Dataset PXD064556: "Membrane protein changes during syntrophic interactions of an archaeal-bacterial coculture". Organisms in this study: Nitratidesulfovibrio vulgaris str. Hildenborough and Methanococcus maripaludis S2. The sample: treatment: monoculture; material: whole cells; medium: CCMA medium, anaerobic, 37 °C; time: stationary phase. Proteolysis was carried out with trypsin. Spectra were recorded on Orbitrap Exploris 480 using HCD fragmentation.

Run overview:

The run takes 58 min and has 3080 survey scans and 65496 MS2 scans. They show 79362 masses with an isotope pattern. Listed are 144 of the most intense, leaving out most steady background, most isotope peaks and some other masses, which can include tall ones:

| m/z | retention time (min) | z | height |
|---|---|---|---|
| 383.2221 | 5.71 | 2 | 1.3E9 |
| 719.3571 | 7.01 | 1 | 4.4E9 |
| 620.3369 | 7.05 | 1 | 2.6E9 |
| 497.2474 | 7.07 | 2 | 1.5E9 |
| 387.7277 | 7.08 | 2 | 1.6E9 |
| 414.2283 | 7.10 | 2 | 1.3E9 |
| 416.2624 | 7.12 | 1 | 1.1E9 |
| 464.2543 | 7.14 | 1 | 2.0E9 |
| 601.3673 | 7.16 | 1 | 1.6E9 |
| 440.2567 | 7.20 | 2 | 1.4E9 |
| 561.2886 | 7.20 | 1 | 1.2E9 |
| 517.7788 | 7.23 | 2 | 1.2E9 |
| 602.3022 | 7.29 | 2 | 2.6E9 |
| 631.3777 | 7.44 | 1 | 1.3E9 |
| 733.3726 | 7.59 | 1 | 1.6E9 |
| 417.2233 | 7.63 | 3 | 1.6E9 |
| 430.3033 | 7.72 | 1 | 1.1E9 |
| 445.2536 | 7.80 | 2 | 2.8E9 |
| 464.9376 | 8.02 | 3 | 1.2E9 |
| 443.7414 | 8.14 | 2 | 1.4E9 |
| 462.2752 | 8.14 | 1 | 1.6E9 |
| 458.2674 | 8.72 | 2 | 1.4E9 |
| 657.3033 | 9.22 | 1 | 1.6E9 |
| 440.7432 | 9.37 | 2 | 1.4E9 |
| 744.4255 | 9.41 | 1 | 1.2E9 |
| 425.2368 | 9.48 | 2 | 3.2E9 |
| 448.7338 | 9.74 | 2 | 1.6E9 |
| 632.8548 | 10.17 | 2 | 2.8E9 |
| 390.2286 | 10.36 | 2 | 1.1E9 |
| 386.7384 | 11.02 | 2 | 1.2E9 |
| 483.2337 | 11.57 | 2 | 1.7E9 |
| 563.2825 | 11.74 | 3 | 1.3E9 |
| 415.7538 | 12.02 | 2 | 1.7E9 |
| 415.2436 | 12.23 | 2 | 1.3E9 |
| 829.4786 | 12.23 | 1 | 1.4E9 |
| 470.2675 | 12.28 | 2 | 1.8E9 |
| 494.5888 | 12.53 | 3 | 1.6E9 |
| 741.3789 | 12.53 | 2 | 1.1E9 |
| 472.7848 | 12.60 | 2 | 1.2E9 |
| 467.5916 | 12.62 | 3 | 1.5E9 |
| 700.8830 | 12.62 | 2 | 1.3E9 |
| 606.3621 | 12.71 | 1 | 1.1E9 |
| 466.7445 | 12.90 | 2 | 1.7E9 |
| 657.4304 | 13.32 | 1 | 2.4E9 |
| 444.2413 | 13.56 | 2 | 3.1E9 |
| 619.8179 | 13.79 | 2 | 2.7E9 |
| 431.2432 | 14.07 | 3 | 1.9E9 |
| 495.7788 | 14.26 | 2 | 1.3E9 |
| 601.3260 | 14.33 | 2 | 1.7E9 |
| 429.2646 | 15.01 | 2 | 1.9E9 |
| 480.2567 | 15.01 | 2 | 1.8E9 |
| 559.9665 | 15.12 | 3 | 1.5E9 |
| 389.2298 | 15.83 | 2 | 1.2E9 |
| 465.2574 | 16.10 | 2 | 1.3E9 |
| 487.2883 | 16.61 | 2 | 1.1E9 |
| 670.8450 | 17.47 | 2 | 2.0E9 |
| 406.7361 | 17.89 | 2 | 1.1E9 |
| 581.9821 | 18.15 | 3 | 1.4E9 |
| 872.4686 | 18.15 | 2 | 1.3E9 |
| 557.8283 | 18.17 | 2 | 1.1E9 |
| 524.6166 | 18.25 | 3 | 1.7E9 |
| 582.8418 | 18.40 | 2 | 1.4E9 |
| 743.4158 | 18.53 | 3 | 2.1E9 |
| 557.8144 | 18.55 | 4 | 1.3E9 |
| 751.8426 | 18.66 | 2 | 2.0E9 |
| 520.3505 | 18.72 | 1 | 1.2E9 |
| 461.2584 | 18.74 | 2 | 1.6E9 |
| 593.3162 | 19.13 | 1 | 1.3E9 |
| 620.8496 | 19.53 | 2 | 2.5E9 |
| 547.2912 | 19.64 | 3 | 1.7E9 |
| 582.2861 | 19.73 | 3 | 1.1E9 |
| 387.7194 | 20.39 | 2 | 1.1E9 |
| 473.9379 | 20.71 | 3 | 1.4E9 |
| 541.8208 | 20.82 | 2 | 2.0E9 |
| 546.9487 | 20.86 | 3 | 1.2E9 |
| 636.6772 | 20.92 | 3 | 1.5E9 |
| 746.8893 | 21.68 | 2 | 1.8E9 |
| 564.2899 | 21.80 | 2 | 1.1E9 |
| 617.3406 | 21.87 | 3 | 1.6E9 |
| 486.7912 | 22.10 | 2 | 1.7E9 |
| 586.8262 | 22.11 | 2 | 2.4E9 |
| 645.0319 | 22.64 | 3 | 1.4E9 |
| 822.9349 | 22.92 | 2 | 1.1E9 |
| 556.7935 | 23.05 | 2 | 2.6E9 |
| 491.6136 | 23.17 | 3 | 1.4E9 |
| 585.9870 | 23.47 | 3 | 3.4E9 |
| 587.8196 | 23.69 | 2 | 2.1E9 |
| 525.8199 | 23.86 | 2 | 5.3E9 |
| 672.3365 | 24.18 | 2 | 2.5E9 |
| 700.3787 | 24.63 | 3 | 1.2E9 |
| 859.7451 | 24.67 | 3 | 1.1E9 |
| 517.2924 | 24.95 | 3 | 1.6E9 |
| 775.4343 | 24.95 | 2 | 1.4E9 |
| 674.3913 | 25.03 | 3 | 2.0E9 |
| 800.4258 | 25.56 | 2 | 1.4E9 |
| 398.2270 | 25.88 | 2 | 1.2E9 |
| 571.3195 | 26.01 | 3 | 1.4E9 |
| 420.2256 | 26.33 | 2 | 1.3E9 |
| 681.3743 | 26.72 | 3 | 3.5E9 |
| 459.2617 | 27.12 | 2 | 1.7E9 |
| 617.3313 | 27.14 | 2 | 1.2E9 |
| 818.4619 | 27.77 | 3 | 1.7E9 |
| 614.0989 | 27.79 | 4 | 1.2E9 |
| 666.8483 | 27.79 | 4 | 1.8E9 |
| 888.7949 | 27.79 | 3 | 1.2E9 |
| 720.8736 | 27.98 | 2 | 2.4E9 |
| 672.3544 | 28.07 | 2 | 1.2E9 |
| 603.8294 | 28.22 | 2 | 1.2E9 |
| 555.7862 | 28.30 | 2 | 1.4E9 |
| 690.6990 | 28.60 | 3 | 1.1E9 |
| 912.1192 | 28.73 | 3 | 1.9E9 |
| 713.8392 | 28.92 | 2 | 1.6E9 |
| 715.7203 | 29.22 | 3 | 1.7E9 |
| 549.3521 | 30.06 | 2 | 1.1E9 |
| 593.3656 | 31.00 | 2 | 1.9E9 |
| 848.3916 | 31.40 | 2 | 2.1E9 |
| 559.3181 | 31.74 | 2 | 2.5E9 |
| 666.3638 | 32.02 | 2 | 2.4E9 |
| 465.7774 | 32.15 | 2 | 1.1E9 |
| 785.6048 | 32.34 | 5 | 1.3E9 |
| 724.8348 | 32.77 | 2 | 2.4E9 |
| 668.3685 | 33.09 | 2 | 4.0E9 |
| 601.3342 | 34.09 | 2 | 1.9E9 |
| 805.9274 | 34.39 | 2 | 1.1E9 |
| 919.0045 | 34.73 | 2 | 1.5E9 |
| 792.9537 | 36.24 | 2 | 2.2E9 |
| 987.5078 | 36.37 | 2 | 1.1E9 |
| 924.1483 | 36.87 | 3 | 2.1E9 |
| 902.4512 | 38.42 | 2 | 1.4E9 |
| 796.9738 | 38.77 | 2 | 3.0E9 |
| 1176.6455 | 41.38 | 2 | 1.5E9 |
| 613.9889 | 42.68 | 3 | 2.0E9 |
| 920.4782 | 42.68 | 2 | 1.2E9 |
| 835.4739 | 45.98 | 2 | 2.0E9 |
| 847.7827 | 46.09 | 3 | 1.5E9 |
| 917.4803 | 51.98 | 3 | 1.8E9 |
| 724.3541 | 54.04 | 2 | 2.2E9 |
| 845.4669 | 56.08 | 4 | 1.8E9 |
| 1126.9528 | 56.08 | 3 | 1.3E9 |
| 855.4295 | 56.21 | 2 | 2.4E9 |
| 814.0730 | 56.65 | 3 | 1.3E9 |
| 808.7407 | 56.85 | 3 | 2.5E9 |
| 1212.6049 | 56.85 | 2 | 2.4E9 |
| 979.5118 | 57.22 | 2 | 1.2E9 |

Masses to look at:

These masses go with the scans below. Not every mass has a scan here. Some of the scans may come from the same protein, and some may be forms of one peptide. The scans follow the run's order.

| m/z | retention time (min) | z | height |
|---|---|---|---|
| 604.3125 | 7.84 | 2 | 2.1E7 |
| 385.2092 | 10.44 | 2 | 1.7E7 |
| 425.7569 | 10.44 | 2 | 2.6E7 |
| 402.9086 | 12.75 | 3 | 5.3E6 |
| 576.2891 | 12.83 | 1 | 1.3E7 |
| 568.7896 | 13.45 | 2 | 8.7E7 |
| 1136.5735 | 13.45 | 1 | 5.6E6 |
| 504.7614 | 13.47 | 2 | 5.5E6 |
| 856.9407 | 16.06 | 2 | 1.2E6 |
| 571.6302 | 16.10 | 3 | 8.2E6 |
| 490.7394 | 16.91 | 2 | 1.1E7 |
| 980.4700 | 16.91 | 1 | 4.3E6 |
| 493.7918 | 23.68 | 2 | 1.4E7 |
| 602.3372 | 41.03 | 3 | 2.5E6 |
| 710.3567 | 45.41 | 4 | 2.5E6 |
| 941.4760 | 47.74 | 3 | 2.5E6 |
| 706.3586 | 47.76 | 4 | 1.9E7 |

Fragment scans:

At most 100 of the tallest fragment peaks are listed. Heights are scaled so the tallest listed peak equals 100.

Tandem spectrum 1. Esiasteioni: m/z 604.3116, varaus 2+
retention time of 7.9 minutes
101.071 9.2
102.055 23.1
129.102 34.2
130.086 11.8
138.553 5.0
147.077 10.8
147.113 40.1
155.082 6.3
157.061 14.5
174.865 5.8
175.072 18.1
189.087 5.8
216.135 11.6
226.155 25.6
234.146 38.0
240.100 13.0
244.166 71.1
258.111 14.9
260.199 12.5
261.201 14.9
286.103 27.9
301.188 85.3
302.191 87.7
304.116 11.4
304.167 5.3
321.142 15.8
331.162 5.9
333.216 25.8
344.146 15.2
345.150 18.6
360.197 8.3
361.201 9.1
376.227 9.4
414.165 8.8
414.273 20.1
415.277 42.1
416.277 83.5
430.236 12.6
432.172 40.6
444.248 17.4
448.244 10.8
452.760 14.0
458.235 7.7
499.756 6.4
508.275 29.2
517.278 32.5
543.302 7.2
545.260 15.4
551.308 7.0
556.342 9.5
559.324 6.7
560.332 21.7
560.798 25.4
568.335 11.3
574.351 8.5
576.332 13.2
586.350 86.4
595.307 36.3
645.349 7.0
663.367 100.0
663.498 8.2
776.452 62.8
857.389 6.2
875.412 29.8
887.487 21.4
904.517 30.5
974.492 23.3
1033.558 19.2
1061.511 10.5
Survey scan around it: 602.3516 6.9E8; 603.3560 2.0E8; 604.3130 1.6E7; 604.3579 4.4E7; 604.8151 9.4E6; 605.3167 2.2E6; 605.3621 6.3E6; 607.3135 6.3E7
Top candidate: SSEQISKDVSK
Match confidence: 0.99
Ion assignments: Q immonium at 101.071; E immonium at 102.055; y(1)-H2O at 129.102; y(1)-NH3 at 130.086; a(2) at 147.077; y(1) at 147.113; b(2)-H2O at 157.061; b(2) at 175.072; y(2)-H2O at 216.135; y(2) at 234.146; int(EQ-H2O) at 240.100; int(EQ) at 258.111; b(3)-H2O at 286.103; b(3) at 304.116; int(SKD) at 331.162; y(3) at 333.216; b(4)-H2O at 414.165; y(4)-H2O at 430.236; b(4) at 432.172; y(8)-NH3++ at 444.248; y(4) at 448.244; y(8)++ at 452.760; y(9)-H2O++ at 508.275; y(9)++ at 517.278; b(5) at 545.260; y(10)++ at 560.798; y(5) at 576.332; p-H2O++ at 595.307; y(6)-H2O at 645.349; y(6) at 663.367; y(7) at 776.452; b(8)-H2O at 857.389; b(8) at 875.412; y(8)-NH3 at 887.487; y(8) at 904.517; b(9) at 974.492; y(9) at 1033.558; b(10) at 1061.511

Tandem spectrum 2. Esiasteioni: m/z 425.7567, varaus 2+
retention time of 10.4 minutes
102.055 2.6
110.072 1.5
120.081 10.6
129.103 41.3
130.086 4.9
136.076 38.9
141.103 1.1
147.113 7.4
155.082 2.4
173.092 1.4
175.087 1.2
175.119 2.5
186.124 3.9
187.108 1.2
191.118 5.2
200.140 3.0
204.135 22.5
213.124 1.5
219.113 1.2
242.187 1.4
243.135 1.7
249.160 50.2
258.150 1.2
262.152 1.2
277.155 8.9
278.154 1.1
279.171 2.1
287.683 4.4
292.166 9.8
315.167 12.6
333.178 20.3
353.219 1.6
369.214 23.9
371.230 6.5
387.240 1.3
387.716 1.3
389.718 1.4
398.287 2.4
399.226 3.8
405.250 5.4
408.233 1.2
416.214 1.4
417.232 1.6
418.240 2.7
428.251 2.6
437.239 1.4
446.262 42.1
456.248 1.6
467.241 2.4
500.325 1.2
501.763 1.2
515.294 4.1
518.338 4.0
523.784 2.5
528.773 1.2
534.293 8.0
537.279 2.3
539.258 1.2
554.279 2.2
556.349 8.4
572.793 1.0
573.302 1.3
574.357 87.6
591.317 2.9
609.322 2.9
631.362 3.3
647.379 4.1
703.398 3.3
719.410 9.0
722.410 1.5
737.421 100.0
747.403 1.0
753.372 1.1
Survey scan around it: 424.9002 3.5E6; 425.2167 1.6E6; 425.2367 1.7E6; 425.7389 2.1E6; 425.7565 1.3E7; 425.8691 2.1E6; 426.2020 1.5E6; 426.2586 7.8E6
Top candidate: IYKIEGK
Match confidence: 0.99
Ion assignments: E immonium at 102.055; y(1)-H2O at 129.103; y(1)-NH3 at 130.086; Y immonium at 136.076; y(1) at 147.113; y(2)-H2O at 186.124; y(2)-NH3 at 187.108; y(2) at 204.135; int(KI) at 242.187; int(IE) at 243.135; a(2) at 249.160; b(2) at 277.155; y(5)-NH3++ at 279.171; y(5)++ at 287.683; int(YK) at 292.166; y(3)-H2O at 315.167; y(3) at 333.178; int(KIE-H2O) at 353.219; y(6)++ at 369.214; int(KIE) at 371.230; b(3)-H2O at 387.240; b(3) at 405.250; y(4)-H2O at 428.251; y(4) at 446.262; b(4)-H2O at 500.325; b(4) at 518.338; int(YKIE) at 534.293; y(5)-H2O at 556.349; y(5) at 574.357; b(5) at 647.379; y(6)-H2O at 719.410; y(6) at 737.421

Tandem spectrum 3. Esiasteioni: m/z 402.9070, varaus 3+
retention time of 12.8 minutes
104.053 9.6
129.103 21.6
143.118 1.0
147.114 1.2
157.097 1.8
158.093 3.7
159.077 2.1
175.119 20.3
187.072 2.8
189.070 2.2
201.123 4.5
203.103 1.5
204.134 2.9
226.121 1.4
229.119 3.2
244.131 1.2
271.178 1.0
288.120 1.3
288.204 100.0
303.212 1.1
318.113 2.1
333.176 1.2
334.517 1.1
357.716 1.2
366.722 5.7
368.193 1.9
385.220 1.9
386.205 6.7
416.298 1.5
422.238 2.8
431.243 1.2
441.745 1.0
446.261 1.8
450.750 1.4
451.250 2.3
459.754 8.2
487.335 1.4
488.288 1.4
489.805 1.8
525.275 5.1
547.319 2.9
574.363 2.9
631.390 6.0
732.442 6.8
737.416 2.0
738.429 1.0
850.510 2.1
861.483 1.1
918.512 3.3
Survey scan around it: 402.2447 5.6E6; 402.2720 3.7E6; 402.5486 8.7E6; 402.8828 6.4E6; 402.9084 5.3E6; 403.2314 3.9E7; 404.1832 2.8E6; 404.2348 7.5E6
Relative to scan 2, the neutral mass is about 356.20 Da heavier. Shared peaks include that scan's y(1), y(2), y(3), y(4), y(5) and y(6). Moved by the same mass, divided by the ion's charge: that scan's y(6)++ to 547.319 (y(9)++ here).
Top candidate: LDKIYKIEGK
Match confidence: 0.90
Ion assignments: y(1)-H2O at 129.103; y(1) at 147.114; a(2) at 201.123; y(2) at 204.134; b(2) at 229.119; y(3) at 333.176; y(4) at 446.261; y(8)++ at 489.805; y(9)++ at 547.319; y(5) at 574.363; y(6) at 737.416; y(7) at 850.510

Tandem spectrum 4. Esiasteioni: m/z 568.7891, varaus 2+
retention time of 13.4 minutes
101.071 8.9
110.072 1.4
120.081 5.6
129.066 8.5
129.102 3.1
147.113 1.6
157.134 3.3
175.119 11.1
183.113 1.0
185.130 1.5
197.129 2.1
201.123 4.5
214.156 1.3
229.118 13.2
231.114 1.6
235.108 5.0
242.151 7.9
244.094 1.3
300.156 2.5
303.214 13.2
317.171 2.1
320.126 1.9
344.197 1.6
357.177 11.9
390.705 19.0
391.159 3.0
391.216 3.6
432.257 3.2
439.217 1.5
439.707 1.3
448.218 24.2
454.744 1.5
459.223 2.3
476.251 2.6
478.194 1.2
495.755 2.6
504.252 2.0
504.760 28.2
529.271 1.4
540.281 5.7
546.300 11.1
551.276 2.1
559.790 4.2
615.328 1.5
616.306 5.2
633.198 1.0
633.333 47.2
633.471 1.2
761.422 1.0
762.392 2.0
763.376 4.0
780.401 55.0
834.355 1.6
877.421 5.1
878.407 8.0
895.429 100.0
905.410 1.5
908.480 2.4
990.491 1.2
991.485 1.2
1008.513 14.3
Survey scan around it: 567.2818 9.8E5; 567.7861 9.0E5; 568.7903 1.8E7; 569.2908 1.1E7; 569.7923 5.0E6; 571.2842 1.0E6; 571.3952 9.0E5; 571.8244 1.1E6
Top candidate: GAIDFSNEKR
Match confidence: 0.99
Ion assignments: a(2) at 101.071; F immonium at 120.081; b(2) at 129.066; int(AI-CO) at 157.134; y(1) at 175.119; int(AI) at 185.130; int(ID-CO) at 201.123; a(3) at 214.156; int(ID) at 229.118; int(FS) at 235.108; b(3) at 242.151; int(NE) at 244.094; int(AID) at 300.156; y(2) at 303.214; y(5)++ at 317.171; b(4) at 357.177; y(6)++ at 390.705; y(3) at 432.257; y(7)-H2O++ at 439.217; y(7)-NH3++ at 439.707; y(7)++ at 448.218; int(SNEK) at 459.223; int(FSNE) at 478.194; y(8)-H2O++ at 495.755; y(8)++ at 504.760; y(4)-NH3 at 529.271; y(9)++ at 540.281; y(4) at 546.300; p-H2O++ at 559.790; y(5)-H2O at 615.328; y(5)-NH3 at 616.306; y(5) at 633.333; y(6)-H2O at 762.392; y(6)-NH3 at 763.376; y(6) at 780.401; y(7)-H2O at 877.421; y(7)-NH3 at 878.407; y(7) at 895.429; y(8)-NH3 at 991.485; y(8) at 1008.513

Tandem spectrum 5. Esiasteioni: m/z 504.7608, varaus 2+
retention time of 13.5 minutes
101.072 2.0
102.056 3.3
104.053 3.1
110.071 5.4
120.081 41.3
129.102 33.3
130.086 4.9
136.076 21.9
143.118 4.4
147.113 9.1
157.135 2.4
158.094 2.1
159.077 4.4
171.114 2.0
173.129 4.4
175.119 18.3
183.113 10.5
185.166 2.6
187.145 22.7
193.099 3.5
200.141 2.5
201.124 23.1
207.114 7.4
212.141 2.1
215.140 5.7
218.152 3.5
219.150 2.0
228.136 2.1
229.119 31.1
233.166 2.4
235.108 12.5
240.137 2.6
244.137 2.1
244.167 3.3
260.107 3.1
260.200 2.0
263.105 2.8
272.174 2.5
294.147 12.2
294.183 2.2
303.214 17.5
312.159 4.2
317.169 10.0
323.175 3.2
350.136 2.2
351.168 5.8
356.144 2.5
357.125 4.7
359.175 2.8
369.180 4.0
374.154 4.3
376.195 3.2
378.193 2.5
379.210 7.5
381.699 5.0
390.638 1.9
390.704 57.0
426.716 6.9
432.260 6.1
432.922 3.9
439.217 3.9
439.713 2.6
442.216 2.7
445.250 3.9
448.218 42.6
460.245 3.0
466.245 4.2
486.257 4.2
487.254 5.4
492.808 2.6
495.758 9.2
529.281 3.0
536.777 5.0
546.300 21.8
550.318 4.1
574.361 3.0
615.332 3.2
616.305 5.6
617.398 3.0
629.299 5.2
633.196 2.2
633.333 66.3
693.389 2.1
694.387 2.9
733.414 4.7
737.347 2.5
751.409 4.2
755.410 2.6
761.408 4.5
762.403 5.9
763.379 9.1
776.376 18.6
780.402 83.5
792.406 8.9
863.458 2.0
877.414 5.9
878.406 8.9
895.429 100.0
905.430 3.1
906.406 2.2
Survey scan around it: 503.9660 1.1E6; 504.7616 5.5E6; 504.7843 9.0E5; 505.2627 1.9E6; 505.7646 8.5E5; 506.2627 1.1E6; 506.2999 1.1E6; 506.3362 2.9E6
Relative to scan 4, this peptide measures about 128.06 Da lighter. The two peak together, so the shorter may have broken off the longer in the ion source. The peaks in common include scan 4's y(3), y(4), y(5), y(5)++, y(6), y(6)++, y(7) and y(7)++. Shifted by that mass: scan 4's b(4) to 229.119 (b(2) here).
Top candidate: IDFSNEKR
Match confidence: 0.99
Ion assignments: E immonium at 102.056; F immonium at 120.081; y(1)-NH3 at 158.094; y(1) at 175.119; a(2) at 201.124; int(FS-CO) at 207.114; b(2) at 229.119; int(FS) at 235.108; int(DF) at 263.105; y(2) at 303.214; y(5)++ at 317.169; int(DFS) at 350.136; y(6)-H2O++ at 381.699; y(6)++ at 390.704; y(3) at 432.260; y(7)-H2O++ at 439.217; y(7)++ at 448.218; p-H2O++ at 495.758; y(4) at 546.300; y(5)-NH3 at 616.305; y(5) at 633.333; y(6)-NH3 at 763.379; y(6) at 780.402; y(7)-H2O at 877.414; y(7)-NH3 at 878.406; y(7) at 895.429

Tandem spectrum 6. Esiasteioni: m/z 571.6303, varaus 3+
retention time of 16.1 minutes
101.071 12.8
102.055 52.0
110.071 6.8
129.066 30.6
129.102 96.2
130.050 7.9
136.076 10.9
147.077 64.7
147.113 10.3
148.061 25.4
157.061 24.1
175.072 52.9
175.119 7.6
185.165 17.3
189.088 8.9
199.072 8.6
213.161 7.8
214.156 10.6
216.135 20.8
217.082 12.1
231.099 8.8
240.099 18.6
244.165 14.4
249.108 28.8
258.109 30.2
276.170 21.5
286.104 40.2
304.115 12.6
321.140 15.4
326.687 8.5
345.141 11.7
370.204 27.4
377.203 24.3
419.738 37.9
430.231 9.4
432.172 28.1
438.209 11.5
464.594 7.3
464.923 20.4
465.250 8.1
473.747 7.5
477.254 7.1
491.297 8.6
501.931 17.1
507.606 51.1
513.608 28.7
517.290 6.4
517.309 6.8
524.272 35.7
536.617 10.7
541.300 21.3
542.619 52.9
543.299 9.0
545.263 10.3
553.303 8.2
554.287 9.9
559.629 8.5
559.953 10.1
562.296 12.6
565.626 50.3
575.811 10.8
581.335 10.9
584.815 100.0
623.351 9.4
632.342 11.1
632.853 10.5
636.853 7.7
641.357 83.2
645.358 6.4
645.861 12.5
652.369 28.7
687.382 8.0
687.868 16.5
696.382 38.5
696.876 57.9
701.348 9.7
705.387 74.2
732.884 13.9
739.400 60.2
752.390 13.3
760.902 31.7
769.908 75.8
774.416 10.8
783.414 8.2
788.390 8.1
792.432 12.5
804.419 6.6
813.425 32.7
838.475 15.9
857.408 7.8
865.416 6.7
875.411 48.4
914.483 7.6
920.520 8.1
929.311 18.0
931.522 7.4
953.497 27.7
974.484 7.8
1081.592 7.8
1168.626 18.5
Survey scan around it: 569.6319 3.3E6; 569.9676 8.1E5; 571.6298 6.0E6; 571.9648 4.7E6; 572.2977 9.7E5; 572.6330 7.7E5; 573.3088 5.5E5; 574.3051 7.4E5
Relative to scan 1, the neutral mass is about 505.26 Da heavier. Shared peaks include scan 1's b(2), b(3), b(4), b(5), b(8) and b(9). Shifted by that mass: that scan's y(1) to 652.369 (y(5) here), y(2) to 739.400 (y(6) here), y(3) to 838.475 (y(7) here), y(4) to 953.497 (y(8) here), y(5) to 1081.592 (y(9) here).
Top candidate: SSEQISKDVSKFKTE
Match confidence: 0.99
Ion assignments: Q immonium at 101.071; E immonium at 102.055; y(1)-H2O at 130.050; a(2) at 147.077; y(1) at 148.061; b(2)-H2O at 157.061; b(2) at 175.072; int(SE-CO) at 189.088; int(SE-H2O) at 199.072; int(SK) at 216.135; int(SE) at 217.082; y(2)-H2O at 231.099; int(EQ-H2O) at 240.099; y(2) at 249.108; int(EQ) at 258.109; int(KF) at 276.170; b(3)-H2O at 286.104; b(3) at 304.115; y(5)++ at 326.687; int(SEQ) at 345.141; y(6)++ at 370.204; y(3) at 377.203; y(7)++ at 419.738; int(SKDV) at 430.231; b(4) at 432.172; b(8)++ at 438.209; y(8)++ at 477.254; int(SKFK) at 491.297; y(13)+++ at 513.608; y(4) at 524.272; y(9)++ at 541.300; y(14)+++ at 542.619; b(5) at 545.263; p-H2O+++ at 565.626; y(10)-H2O++ at 575.811; y(10)++ at 584.815; y(11)++ at 641.357; y(5) at 652.369; y(12)-H2O++ at 696.382; y(12)-NH3++ at 696.876; y(12)++ at 705.387; b(13)++ at 732.884; y(6) at 739.400; y(13)-H2O++ at 760.902; y(13)++ at 769.908; b(14)++ at 783.414; y(14)-H2O++ at 804.419; y(14)++ at 813.425; y(7) at 838.475; b(8)-H2O at 857.408; b(8) at 875.411; y(8) at 953.497; b(9) at 974.484; y(9) at 1081.592; y(10) at 1168.626

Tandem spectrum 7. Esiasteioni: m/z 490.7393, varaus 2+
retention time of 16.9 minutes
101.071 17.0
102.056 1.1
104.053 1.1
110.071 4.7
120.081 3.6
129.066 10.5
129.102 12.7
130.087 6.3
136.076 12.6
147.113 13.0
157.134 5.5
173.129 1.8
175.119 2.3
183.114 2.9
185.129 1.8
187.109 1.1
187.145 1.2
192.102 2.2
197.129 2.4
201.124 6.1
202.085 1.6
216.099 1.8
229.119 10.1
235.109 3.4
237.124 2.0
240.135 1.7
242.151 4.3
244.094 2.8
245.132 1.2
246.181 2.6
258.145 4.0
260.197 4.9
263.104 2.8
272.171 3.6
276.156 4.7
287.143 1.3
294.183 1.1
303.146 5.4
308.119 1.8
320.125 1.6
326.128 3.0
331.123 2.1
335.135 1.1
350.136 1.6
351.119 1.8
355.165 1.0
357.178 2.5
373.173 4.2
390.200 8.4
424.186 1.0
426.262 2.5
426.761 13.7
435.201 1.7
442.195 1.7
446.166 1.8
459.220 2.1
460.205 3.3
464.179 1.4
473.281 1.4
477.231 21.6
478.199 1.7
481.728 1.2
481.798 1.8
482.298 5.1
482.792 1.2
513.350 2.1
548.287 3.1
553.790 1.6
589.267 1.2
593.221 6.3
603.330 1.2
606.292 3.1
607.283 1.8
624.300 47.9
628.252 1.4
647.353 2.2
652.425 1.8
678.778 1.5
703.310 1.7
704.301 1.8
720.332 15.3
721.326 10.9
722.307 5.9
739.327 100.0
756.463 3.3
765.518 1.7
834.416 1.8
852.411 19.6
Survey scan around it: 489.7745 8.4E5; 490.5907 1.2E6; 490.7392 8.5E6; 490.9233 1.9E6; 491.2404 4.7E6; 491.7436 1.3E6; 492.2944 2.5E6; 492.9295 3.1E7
Compared with scan 4, the neutral mass is about 156.10 Da lighter. Recurring here: scan 4's b(2), b(3) and b(4). Moved by the same mass: scan 4's y(2) to 147.113 (y(1) here), y(3) to 276.156 (y(2) here), y(4) to 390.200 (y(3) here), y(5) to 477.231 (y(4) here), y(6) to 624.300 (y(5) here).
Top candidate: GAIDFSNEK
Match confidence: 0.99
Ion assignments: a(2) at 101.071; E immonium at 102.056; F immonium at 120.081; b(2) at 129.066; y(1)-H2O at 129.102; y(1)-NH3 at 130.087; y(1) at 147.113; int(AI-CO) at 157.134; int(AI) at 185.129; int(ID-CO) at 201.124; int(NE-CO) at 216.099; int(ID) at 229.119; int(FS) at 235.109; b(3) at 242.151; int(NE) at 244.094; y(2)-H2O at 258.145; int(DF) at 263.104; y(2) at 276.156; int(SNE) at 331.123; int(DFS) at 350.136; b(4) at 357.178; y(3)-NH3 at 373.173; y(3) at 390.200; y(4)-H2O at 459.220; y(4)-NH3 at 460.205; int(DFSN) at 464.179; y(4) at 477.231; p-H2O++ at 481.728; y(5)-H2O at 606.292; y(5) at 624.300; y(6)-NH3 at 722.307; y(6) at 739.327; y(7) at 852.411

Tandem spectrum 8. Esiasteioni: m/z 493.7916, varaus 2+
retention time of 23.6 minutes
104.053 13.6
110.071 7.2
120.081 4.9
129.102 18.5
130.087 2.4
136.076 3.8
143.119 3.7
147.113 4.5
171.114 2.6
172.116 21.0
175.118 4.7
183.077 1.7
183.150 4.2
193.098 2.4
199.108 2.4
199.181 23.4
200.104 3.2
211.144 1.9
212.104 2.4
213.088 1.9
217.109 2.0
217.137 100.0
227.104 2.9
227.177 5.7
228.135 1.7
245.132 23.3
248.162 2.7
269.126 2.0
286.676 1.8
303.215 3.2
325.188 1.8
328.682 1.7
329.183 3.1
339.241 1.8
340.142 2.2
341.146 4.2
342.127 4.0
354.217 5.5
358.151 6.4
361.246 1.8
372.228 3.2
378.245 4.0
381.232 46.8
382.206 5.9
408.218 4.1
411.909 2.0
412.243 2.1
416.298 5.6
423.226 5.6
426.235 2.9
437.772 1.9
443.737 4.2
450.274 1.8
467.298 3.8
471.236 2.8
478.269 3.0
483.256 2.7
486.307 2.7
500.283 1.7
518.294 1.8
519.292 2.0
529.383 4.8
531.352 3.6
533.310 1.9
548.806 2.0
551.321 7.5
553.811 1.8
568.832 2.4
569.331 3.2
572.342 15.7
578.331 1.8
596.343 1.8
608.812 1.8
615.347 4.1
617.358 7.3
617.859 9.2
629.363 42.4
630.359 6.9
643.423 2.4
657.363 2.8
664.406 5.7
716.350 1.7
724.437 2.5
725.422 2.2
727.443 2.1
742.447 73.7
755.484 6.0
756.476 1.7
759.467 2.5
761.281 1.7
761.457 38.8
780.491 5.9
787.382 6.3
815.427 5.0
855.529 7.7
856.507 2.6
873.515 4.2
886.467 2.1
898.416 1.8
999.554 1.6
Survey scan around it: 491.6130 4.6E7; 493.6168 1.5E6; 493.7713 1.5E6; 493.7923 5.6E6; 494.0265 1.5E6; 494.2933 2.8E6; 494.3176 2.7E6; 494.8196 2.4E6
Top candidate: MIIGPNITK
Match confidence: 0.99
Ion assignments: M immonium at 104.053; y(1)-H2O at 129.102; y(1)-NH3 at 130.087; int(IG-CO) at 143.119; y(1) at 147.113; int(IG) at 171.114; int(II-CO) at 199.181; int(PN) at 212.104; a(2) at 217.137; int(II) at 227.177; int(NI) at 228.135; b(2) at 245.132; y(2) at 248.162; int(GPN) at 269.126; y(5)++ at 286.676; int(PNI) at 325.188; int(NIT) at 329.183; y(3) at 361.246; int(PNIT) at 426.235; y(5) at 572.342; y(6) at 629.363; y(7)-H2O at 724.437; y(7)-NH3 at 725.422; y(7) at 742.447; y(8) at 855.529

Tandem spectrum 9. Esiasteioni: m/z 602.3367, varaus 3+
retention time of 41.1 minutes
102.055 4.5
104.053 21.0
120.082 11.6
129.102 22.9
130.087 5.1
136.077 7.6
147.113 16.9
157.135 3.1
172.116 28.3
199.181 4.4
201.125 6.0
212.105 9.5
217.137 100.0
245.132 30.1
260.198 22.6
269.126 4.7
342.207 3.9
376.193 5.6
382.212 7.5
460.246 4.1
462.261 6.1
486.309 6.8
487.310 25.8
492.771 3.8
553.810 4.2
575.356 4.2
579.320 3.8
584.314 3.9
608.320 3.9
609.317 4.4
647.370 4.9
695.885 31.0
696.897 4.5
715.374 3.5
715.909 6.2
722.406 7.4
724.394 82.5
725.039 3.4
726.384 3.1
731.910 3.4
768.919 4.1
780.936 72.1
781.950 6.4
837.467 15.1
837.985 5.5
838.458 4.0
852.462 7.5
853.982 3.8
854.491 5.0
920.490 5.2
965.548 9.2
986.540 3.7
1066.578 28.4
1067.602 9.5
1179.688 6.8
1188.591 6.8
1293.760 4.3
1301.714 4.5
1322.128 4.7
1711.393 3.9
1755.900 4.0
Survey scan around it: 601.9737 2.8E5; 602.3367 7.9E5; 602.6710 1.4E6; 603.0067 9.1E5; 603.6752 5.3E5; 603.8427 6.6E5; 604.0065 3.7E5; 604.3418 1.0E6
Compared with scan 8, this peptide measures about 818.42 Da heavier. The peaks in common include that scan's b(2) and y(1). Shifted by that mass, divided by the ion's charge: scan 8's y(2) to 1066.578 (y(9) here), y(5)++ to 695.885 (y(12)++ here).
Top candidate: MIIGPNITKDFLSDLK
Match confidence: 0.99
Ion assignments: M immonium at 104.053; F immonium at 120.082; y(1)-H2O at 129.102; y(1)-NH3 at 130.087; y(1) at 147.113; int(LS) at 201.125; int(PN) at 212.105; a(2) at 217.137; b(2) at 245.132; y(2) at 260.198; int(GPN) at 269.126; int(IGPN) at 382.212; y(4) at 462.261; b(6)-H2O at 608.320; y(12)++ at 695.885; y(6) at 722.406; y(13)++ at 724.394; y(14)++ at 780.936; y(9) at 1066.578

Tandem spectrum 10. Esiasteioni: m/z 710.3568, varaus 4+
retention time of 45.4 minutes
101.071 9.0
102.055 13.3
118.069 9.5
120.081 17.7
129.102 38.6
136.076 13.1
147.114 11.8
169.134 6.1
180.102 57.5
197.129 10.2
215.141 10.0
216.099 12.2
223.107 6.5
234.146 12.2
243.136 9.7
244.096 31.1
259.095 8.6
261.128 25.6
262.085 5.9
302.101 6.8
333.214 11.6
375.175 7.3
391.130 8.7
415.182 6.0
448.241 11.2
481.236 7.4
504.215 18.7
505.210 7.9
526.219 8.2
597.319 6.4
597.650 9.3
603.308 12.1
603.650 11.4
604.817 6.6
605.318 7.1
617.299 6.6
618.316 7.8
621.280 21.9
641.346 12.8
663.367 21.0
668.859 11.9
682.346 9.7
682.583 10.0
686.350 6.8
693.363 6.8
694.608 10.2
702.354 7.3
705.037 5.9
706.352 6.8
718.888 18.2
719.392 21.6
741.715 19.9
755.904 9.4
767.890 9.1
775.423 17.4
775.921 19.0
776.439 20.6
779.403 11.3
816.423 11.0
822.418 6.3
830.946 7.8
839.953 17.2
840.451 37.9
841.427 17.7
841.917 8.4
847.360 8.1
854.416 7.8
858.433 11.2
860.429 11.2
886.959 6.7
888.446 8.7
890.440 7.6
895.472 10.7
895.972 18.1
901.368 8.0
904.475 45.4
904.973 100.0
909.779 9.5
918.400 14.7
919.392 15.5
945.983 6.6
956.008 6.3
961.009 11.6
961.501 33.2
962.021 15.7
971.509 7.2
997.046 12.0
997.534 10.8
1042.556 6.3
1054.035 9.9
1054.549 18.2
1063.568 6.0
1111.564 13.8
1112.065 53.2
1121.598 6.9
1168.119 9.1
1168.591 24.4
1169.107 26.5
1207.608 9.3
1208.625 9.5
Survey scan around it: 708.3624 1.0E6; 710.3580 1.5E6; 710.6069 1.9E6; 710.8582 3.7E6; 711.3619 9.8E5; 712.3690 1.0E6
Relative to scan 1, the neutral mass is about 1630.79 Da heavier. The peaks in common include scan 1's y(1), y(2), y(3), y(4), y(6) and y(7).
Top candidate: IM(+15.99)NEIDDAIEEITKSSEQISKDVSK
Match confidence: 0.99
Ion assignments: Q immonium at 101.071; E immonium at 102.055; y(1)-H2O at 129.102; y(1) at 147.114; b(2)-CH4SO at 197.129; y(2) at 234.146; b(2) at 261.128; int(DDA) at 302.101; y(3) at 333.214; b(3) at 375.175; int(M(+15.99)NE) at 391.130; int(IDDA) at 415.182; y(4) at 448.241; b(4) at 504.215; y(16)+++ at 603.308; b(5) at 617.299; y(6) at 663.367; y(13)++ at 718.888; y(13)++ iso1 at 719.392; y(14)++ at 775.423; y(14)++ iso1 at 775.921; y(7) at 776.439; y(15)-H2O++ at 830.946; y(15)++ at 839.953; b(7) at 847.360; y(16)-H2O++ at 895.472; y(16)-NH3++ at 895.972; b(8)-NH3 at 901.368; y(16)++ at 904.475; b(8) at 918.400; y(17)++ at 961.009; y(19)++ at 1054.035; y(20)++ at 1111.564; y(21)++ at 1168.119; y(11) at 1207.608

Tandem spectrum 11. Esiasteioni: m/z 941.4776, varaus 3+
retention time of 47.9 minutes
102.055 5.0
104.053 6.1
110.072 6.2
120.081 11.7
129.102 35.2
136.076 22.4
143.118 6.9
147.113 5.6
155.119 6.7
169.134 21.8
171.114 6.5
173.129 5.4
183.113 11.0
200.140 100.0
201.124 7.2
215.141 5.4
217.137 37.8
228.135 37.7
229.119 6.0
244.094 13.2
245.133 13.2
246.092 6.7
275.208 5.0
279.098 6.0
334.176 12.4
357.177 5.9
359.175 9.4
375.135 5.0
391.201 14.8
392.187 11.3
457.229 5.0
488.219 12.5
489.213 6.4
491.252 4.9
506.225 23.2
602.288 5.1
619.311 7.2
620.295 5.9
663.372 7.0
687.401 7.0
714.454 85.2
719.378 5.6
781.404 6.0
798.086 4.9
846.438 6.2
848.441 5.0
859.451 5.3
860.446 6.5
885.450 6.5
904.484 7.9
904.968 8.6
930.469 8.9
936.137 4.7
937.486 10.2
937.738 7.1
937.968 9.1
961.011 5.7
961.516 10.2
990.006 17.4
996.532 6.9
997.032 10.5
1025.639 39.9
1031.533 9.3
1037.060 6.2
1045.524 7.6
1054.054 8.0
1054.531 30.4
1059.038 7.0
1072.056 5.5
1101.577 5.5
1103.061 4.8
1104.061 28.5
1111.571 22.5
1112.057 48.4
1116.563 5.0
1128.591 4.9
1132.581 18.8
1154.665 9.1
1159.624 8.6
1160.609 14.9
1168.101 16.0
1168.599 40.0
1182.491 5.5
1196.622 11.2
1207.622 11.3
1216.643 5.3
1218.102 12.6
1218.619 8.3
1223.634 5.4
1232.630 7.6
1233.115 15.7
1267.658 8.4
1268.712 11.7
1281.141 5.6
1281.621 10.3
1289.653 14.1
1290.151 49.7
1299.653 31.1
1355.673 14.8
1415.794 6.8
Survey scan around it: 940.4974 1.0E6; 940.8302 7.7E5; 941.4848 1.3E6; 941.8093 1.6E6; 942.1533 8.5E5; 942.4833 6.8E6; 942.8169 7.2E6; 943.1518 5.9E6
Relative to scan 10, the neutral mass is about 15.99 Da lighter. The peaks in common include scan 10's y(1), y(6), y(11), y(16)++, y(17)++, y(19)++, y(20)++ and y(21)++. Shifted by that mass: that scan's b(2) to 245.133, b(4) to 488.219.
Top candidate: IMNEIDDAIEEITKSSEQISKDVSK
Match confidence: 0.90
Ion assignments: E immonium at 102.055; M immonium at 104.053; y(1)-H2O at 129.102; y(1) at 147.113; a(2) at 217.137; b(2) at 245.133; b(3) at 359.175; b(4) at 488.219; y(6) at 663.372; y(16)++ at 904.484; y(17)++ at 961.011; y(17)++ iso1 at 961.516; y(18)++ at 996.532; y(18)++ iso1 at 997.032; y(19)-NH3++ at 1045.524; y(19)++ at 1054.054; y(20)-NH3++ at 1103.061; y(20)++ at 1111.571; y(21)++ at 1168.101; y(21)++ iso1 at 1168.599; y(11) at 1207.622; y(22)-H2O++ at 1223.634; y(22)++ at 1232.630; y(23)-NH3++ at 1281.141; y(23)++ at 1289.653

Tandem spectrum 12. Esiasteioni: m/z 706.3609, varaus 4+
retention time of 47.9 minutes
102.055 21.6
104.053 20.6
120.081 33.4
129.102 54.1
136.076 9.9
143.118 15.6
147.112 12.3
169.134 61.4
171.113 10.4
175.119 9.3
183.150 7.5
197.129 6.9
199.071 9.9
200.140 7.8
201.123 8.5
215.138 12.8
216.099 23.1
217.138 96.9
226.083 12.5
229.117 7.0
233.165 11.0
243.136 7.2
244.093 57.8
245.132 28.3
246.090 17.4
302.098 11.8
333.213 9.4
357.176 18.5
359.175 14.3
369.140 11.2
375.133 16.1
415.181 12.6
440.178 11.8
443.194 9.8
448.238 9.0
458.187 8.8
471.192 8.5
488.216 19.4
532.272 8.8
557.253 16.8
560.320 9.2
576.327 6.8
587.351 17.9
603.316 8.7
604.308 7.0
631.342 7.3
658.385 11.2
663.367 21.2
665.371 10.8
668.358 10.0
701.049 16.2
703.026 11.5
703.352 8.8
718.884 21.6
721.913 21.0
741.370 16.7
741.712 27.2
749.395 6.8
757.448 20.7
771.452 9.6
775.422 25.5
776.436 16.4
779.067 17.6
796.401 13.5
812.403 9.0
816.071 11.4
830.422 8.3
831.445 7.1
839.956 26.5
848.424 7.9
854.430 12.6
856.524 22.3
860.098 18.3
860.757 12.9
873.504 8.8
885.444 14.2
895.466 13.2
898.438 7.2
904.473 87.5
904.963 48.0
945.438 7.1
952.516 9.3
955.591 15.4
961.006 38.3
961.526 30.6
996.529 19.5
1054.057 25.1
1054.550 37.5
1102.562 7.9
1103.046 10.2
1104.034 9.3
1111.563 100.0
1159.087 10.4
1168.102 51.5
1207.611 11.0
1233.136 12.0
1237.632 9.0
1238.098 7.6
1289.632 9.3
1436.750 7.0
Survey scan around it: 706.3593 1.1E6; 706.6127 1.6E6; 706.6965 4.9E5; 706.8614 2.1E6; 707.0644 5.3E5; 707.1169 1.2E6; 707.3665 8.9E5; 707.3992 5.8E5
The same neutral mass as scan 11, at another charge and at about the same time. Recurring here: that scan's y(11), y(16)++, y(17)++, y(18)++, y(19)++, y(20)++, y(21)++ and y(23)++.
Top candidate: IMNEIDDAIEEITKSSEQISKDVSK
Match confidence: 0.99
Ion assignments: E immonium at 102.055; M immonium at 104.053; y(1)-H2O at 129.102; y(1) at 147.112; int(IT-H2O) at 197.129; int(IS) at 201.123; int(IT) at 215.138; int(NE-CO) at 216.099; a(2) at 217.138; int(NE-H2O) at 226.083; int(ID) at 229.117; int(EI) at 243.136; int(NE) at 244.093; b(2) at 245.132; int(MN) at 246.090; int(DDA) at 302.098; y(3) at 333.213; int(NEI) at 357.176; b(3) at 359.175; int(MNE) at 375.133; int(IDDA) at 415.181; y(4) at 448.238; b(4)-NH3 at 471.192; b(4) at 488.216; y(5) at 576.327; y(16)+++ at 603.316; y(11)++ at 604.308; y(6) at 663.367; y(12)++ at 668.358; y(19)+++ at 703.026; y(13)++ at 718.884; y(20)+++ at 741.370; y(14)++ at 775.422; y(7) at 776.436; y(21)+++ at 779.067; y(15)-NH3++ at 831.445; y(15)++ at 839.956; y(23)+++ at 860.098; y(16)-H2O++ at 895.466; y(16)++ at 904.473; y(17)++ at 961.006; y(18)++ at 996.529; y(19)++ at 1054.057; y(19)++ iso1 at 1054.550; y(10)-H2O at 1102.562; y(20)-NH3++ at 1103.046; y(20)++ at 1111.563; y(21)-H2O++ at 1159.087; y(21)++ at 1168.102; y(11) at 1207.611; y(23)++ at 1289.632; y(13) at 1436.750

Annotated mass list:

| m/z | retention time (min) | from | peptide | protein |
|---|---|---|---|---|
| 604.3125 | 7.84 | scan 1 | SSEQISKDVSK | Methyl-accepting chemotaxis protein (MCP) (Q6LYQ9) |
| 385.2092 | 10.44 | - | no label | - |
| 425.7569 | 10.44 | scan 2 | IYKIEGK | dut |
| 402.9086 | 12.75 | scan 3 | LDKIYKIEGK | dut |
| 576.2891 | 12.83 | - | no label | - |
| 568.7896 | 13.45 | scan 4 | GAIDFSNEKR | dut |
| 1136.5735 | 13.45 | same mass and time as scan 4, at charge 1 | GAIDFSNEKR | dut |
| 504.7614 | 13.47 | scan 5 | IDFSNEKR | dut |
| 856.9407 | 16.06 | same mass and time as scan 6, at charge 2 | SSEQISKDVSKFKTE | Methyl-accepting chemotaxis protein (MCP) (Q6LYQ9) |
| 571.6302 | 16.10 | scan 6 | SSEQISKDVSKFKTE | Methyl-accepting chemotaxis protein (MCP) (Q6LYQ9) |
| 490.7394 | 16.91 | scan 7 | GAIDFSNEK | dut |
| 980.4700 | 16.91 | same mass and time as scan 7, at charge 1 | GAIDFSNEK | dut |
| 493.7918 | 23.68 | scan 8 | MIIGPNITK | dut |
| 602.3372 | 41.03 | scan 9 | MIIGPNITKDFLSDLK | dut |
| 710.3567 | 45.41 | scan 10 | IM(+15.99)NEIDDAIEEITKSSEQISKDVSK | Methyl-accepting chemotaxis protein (MCP) (Q6LYQ9) |
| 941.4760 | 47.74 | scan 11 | IMNEIDDAIEEITKSSEQISKDVSK | Methyl-accepting chemotaxis protein (MCP) (Q6LYQ9) |
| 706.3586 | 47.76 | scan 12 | IMNEIDDAIEEITKSSEQISKDVSK | Methyl-accepting chemotaxis protein (MCP) (Q6LYQ9) |

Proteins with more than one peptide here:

- Scans 1, 6, 10, 11 and 12: 3 peptides of Methyl-accepting chemotaxis protein (MCP) (MMP0929, Q6LYQ9). These scans cover residues 451-479 of its 479 residues.
- Scans 2, 3, 4, 5, 7, 8 and 9: 7 peptides of dUTP diphosphatase (dut, Q6LYB6). These scans cover residues 1-16 and 29-48 of its 156 residues.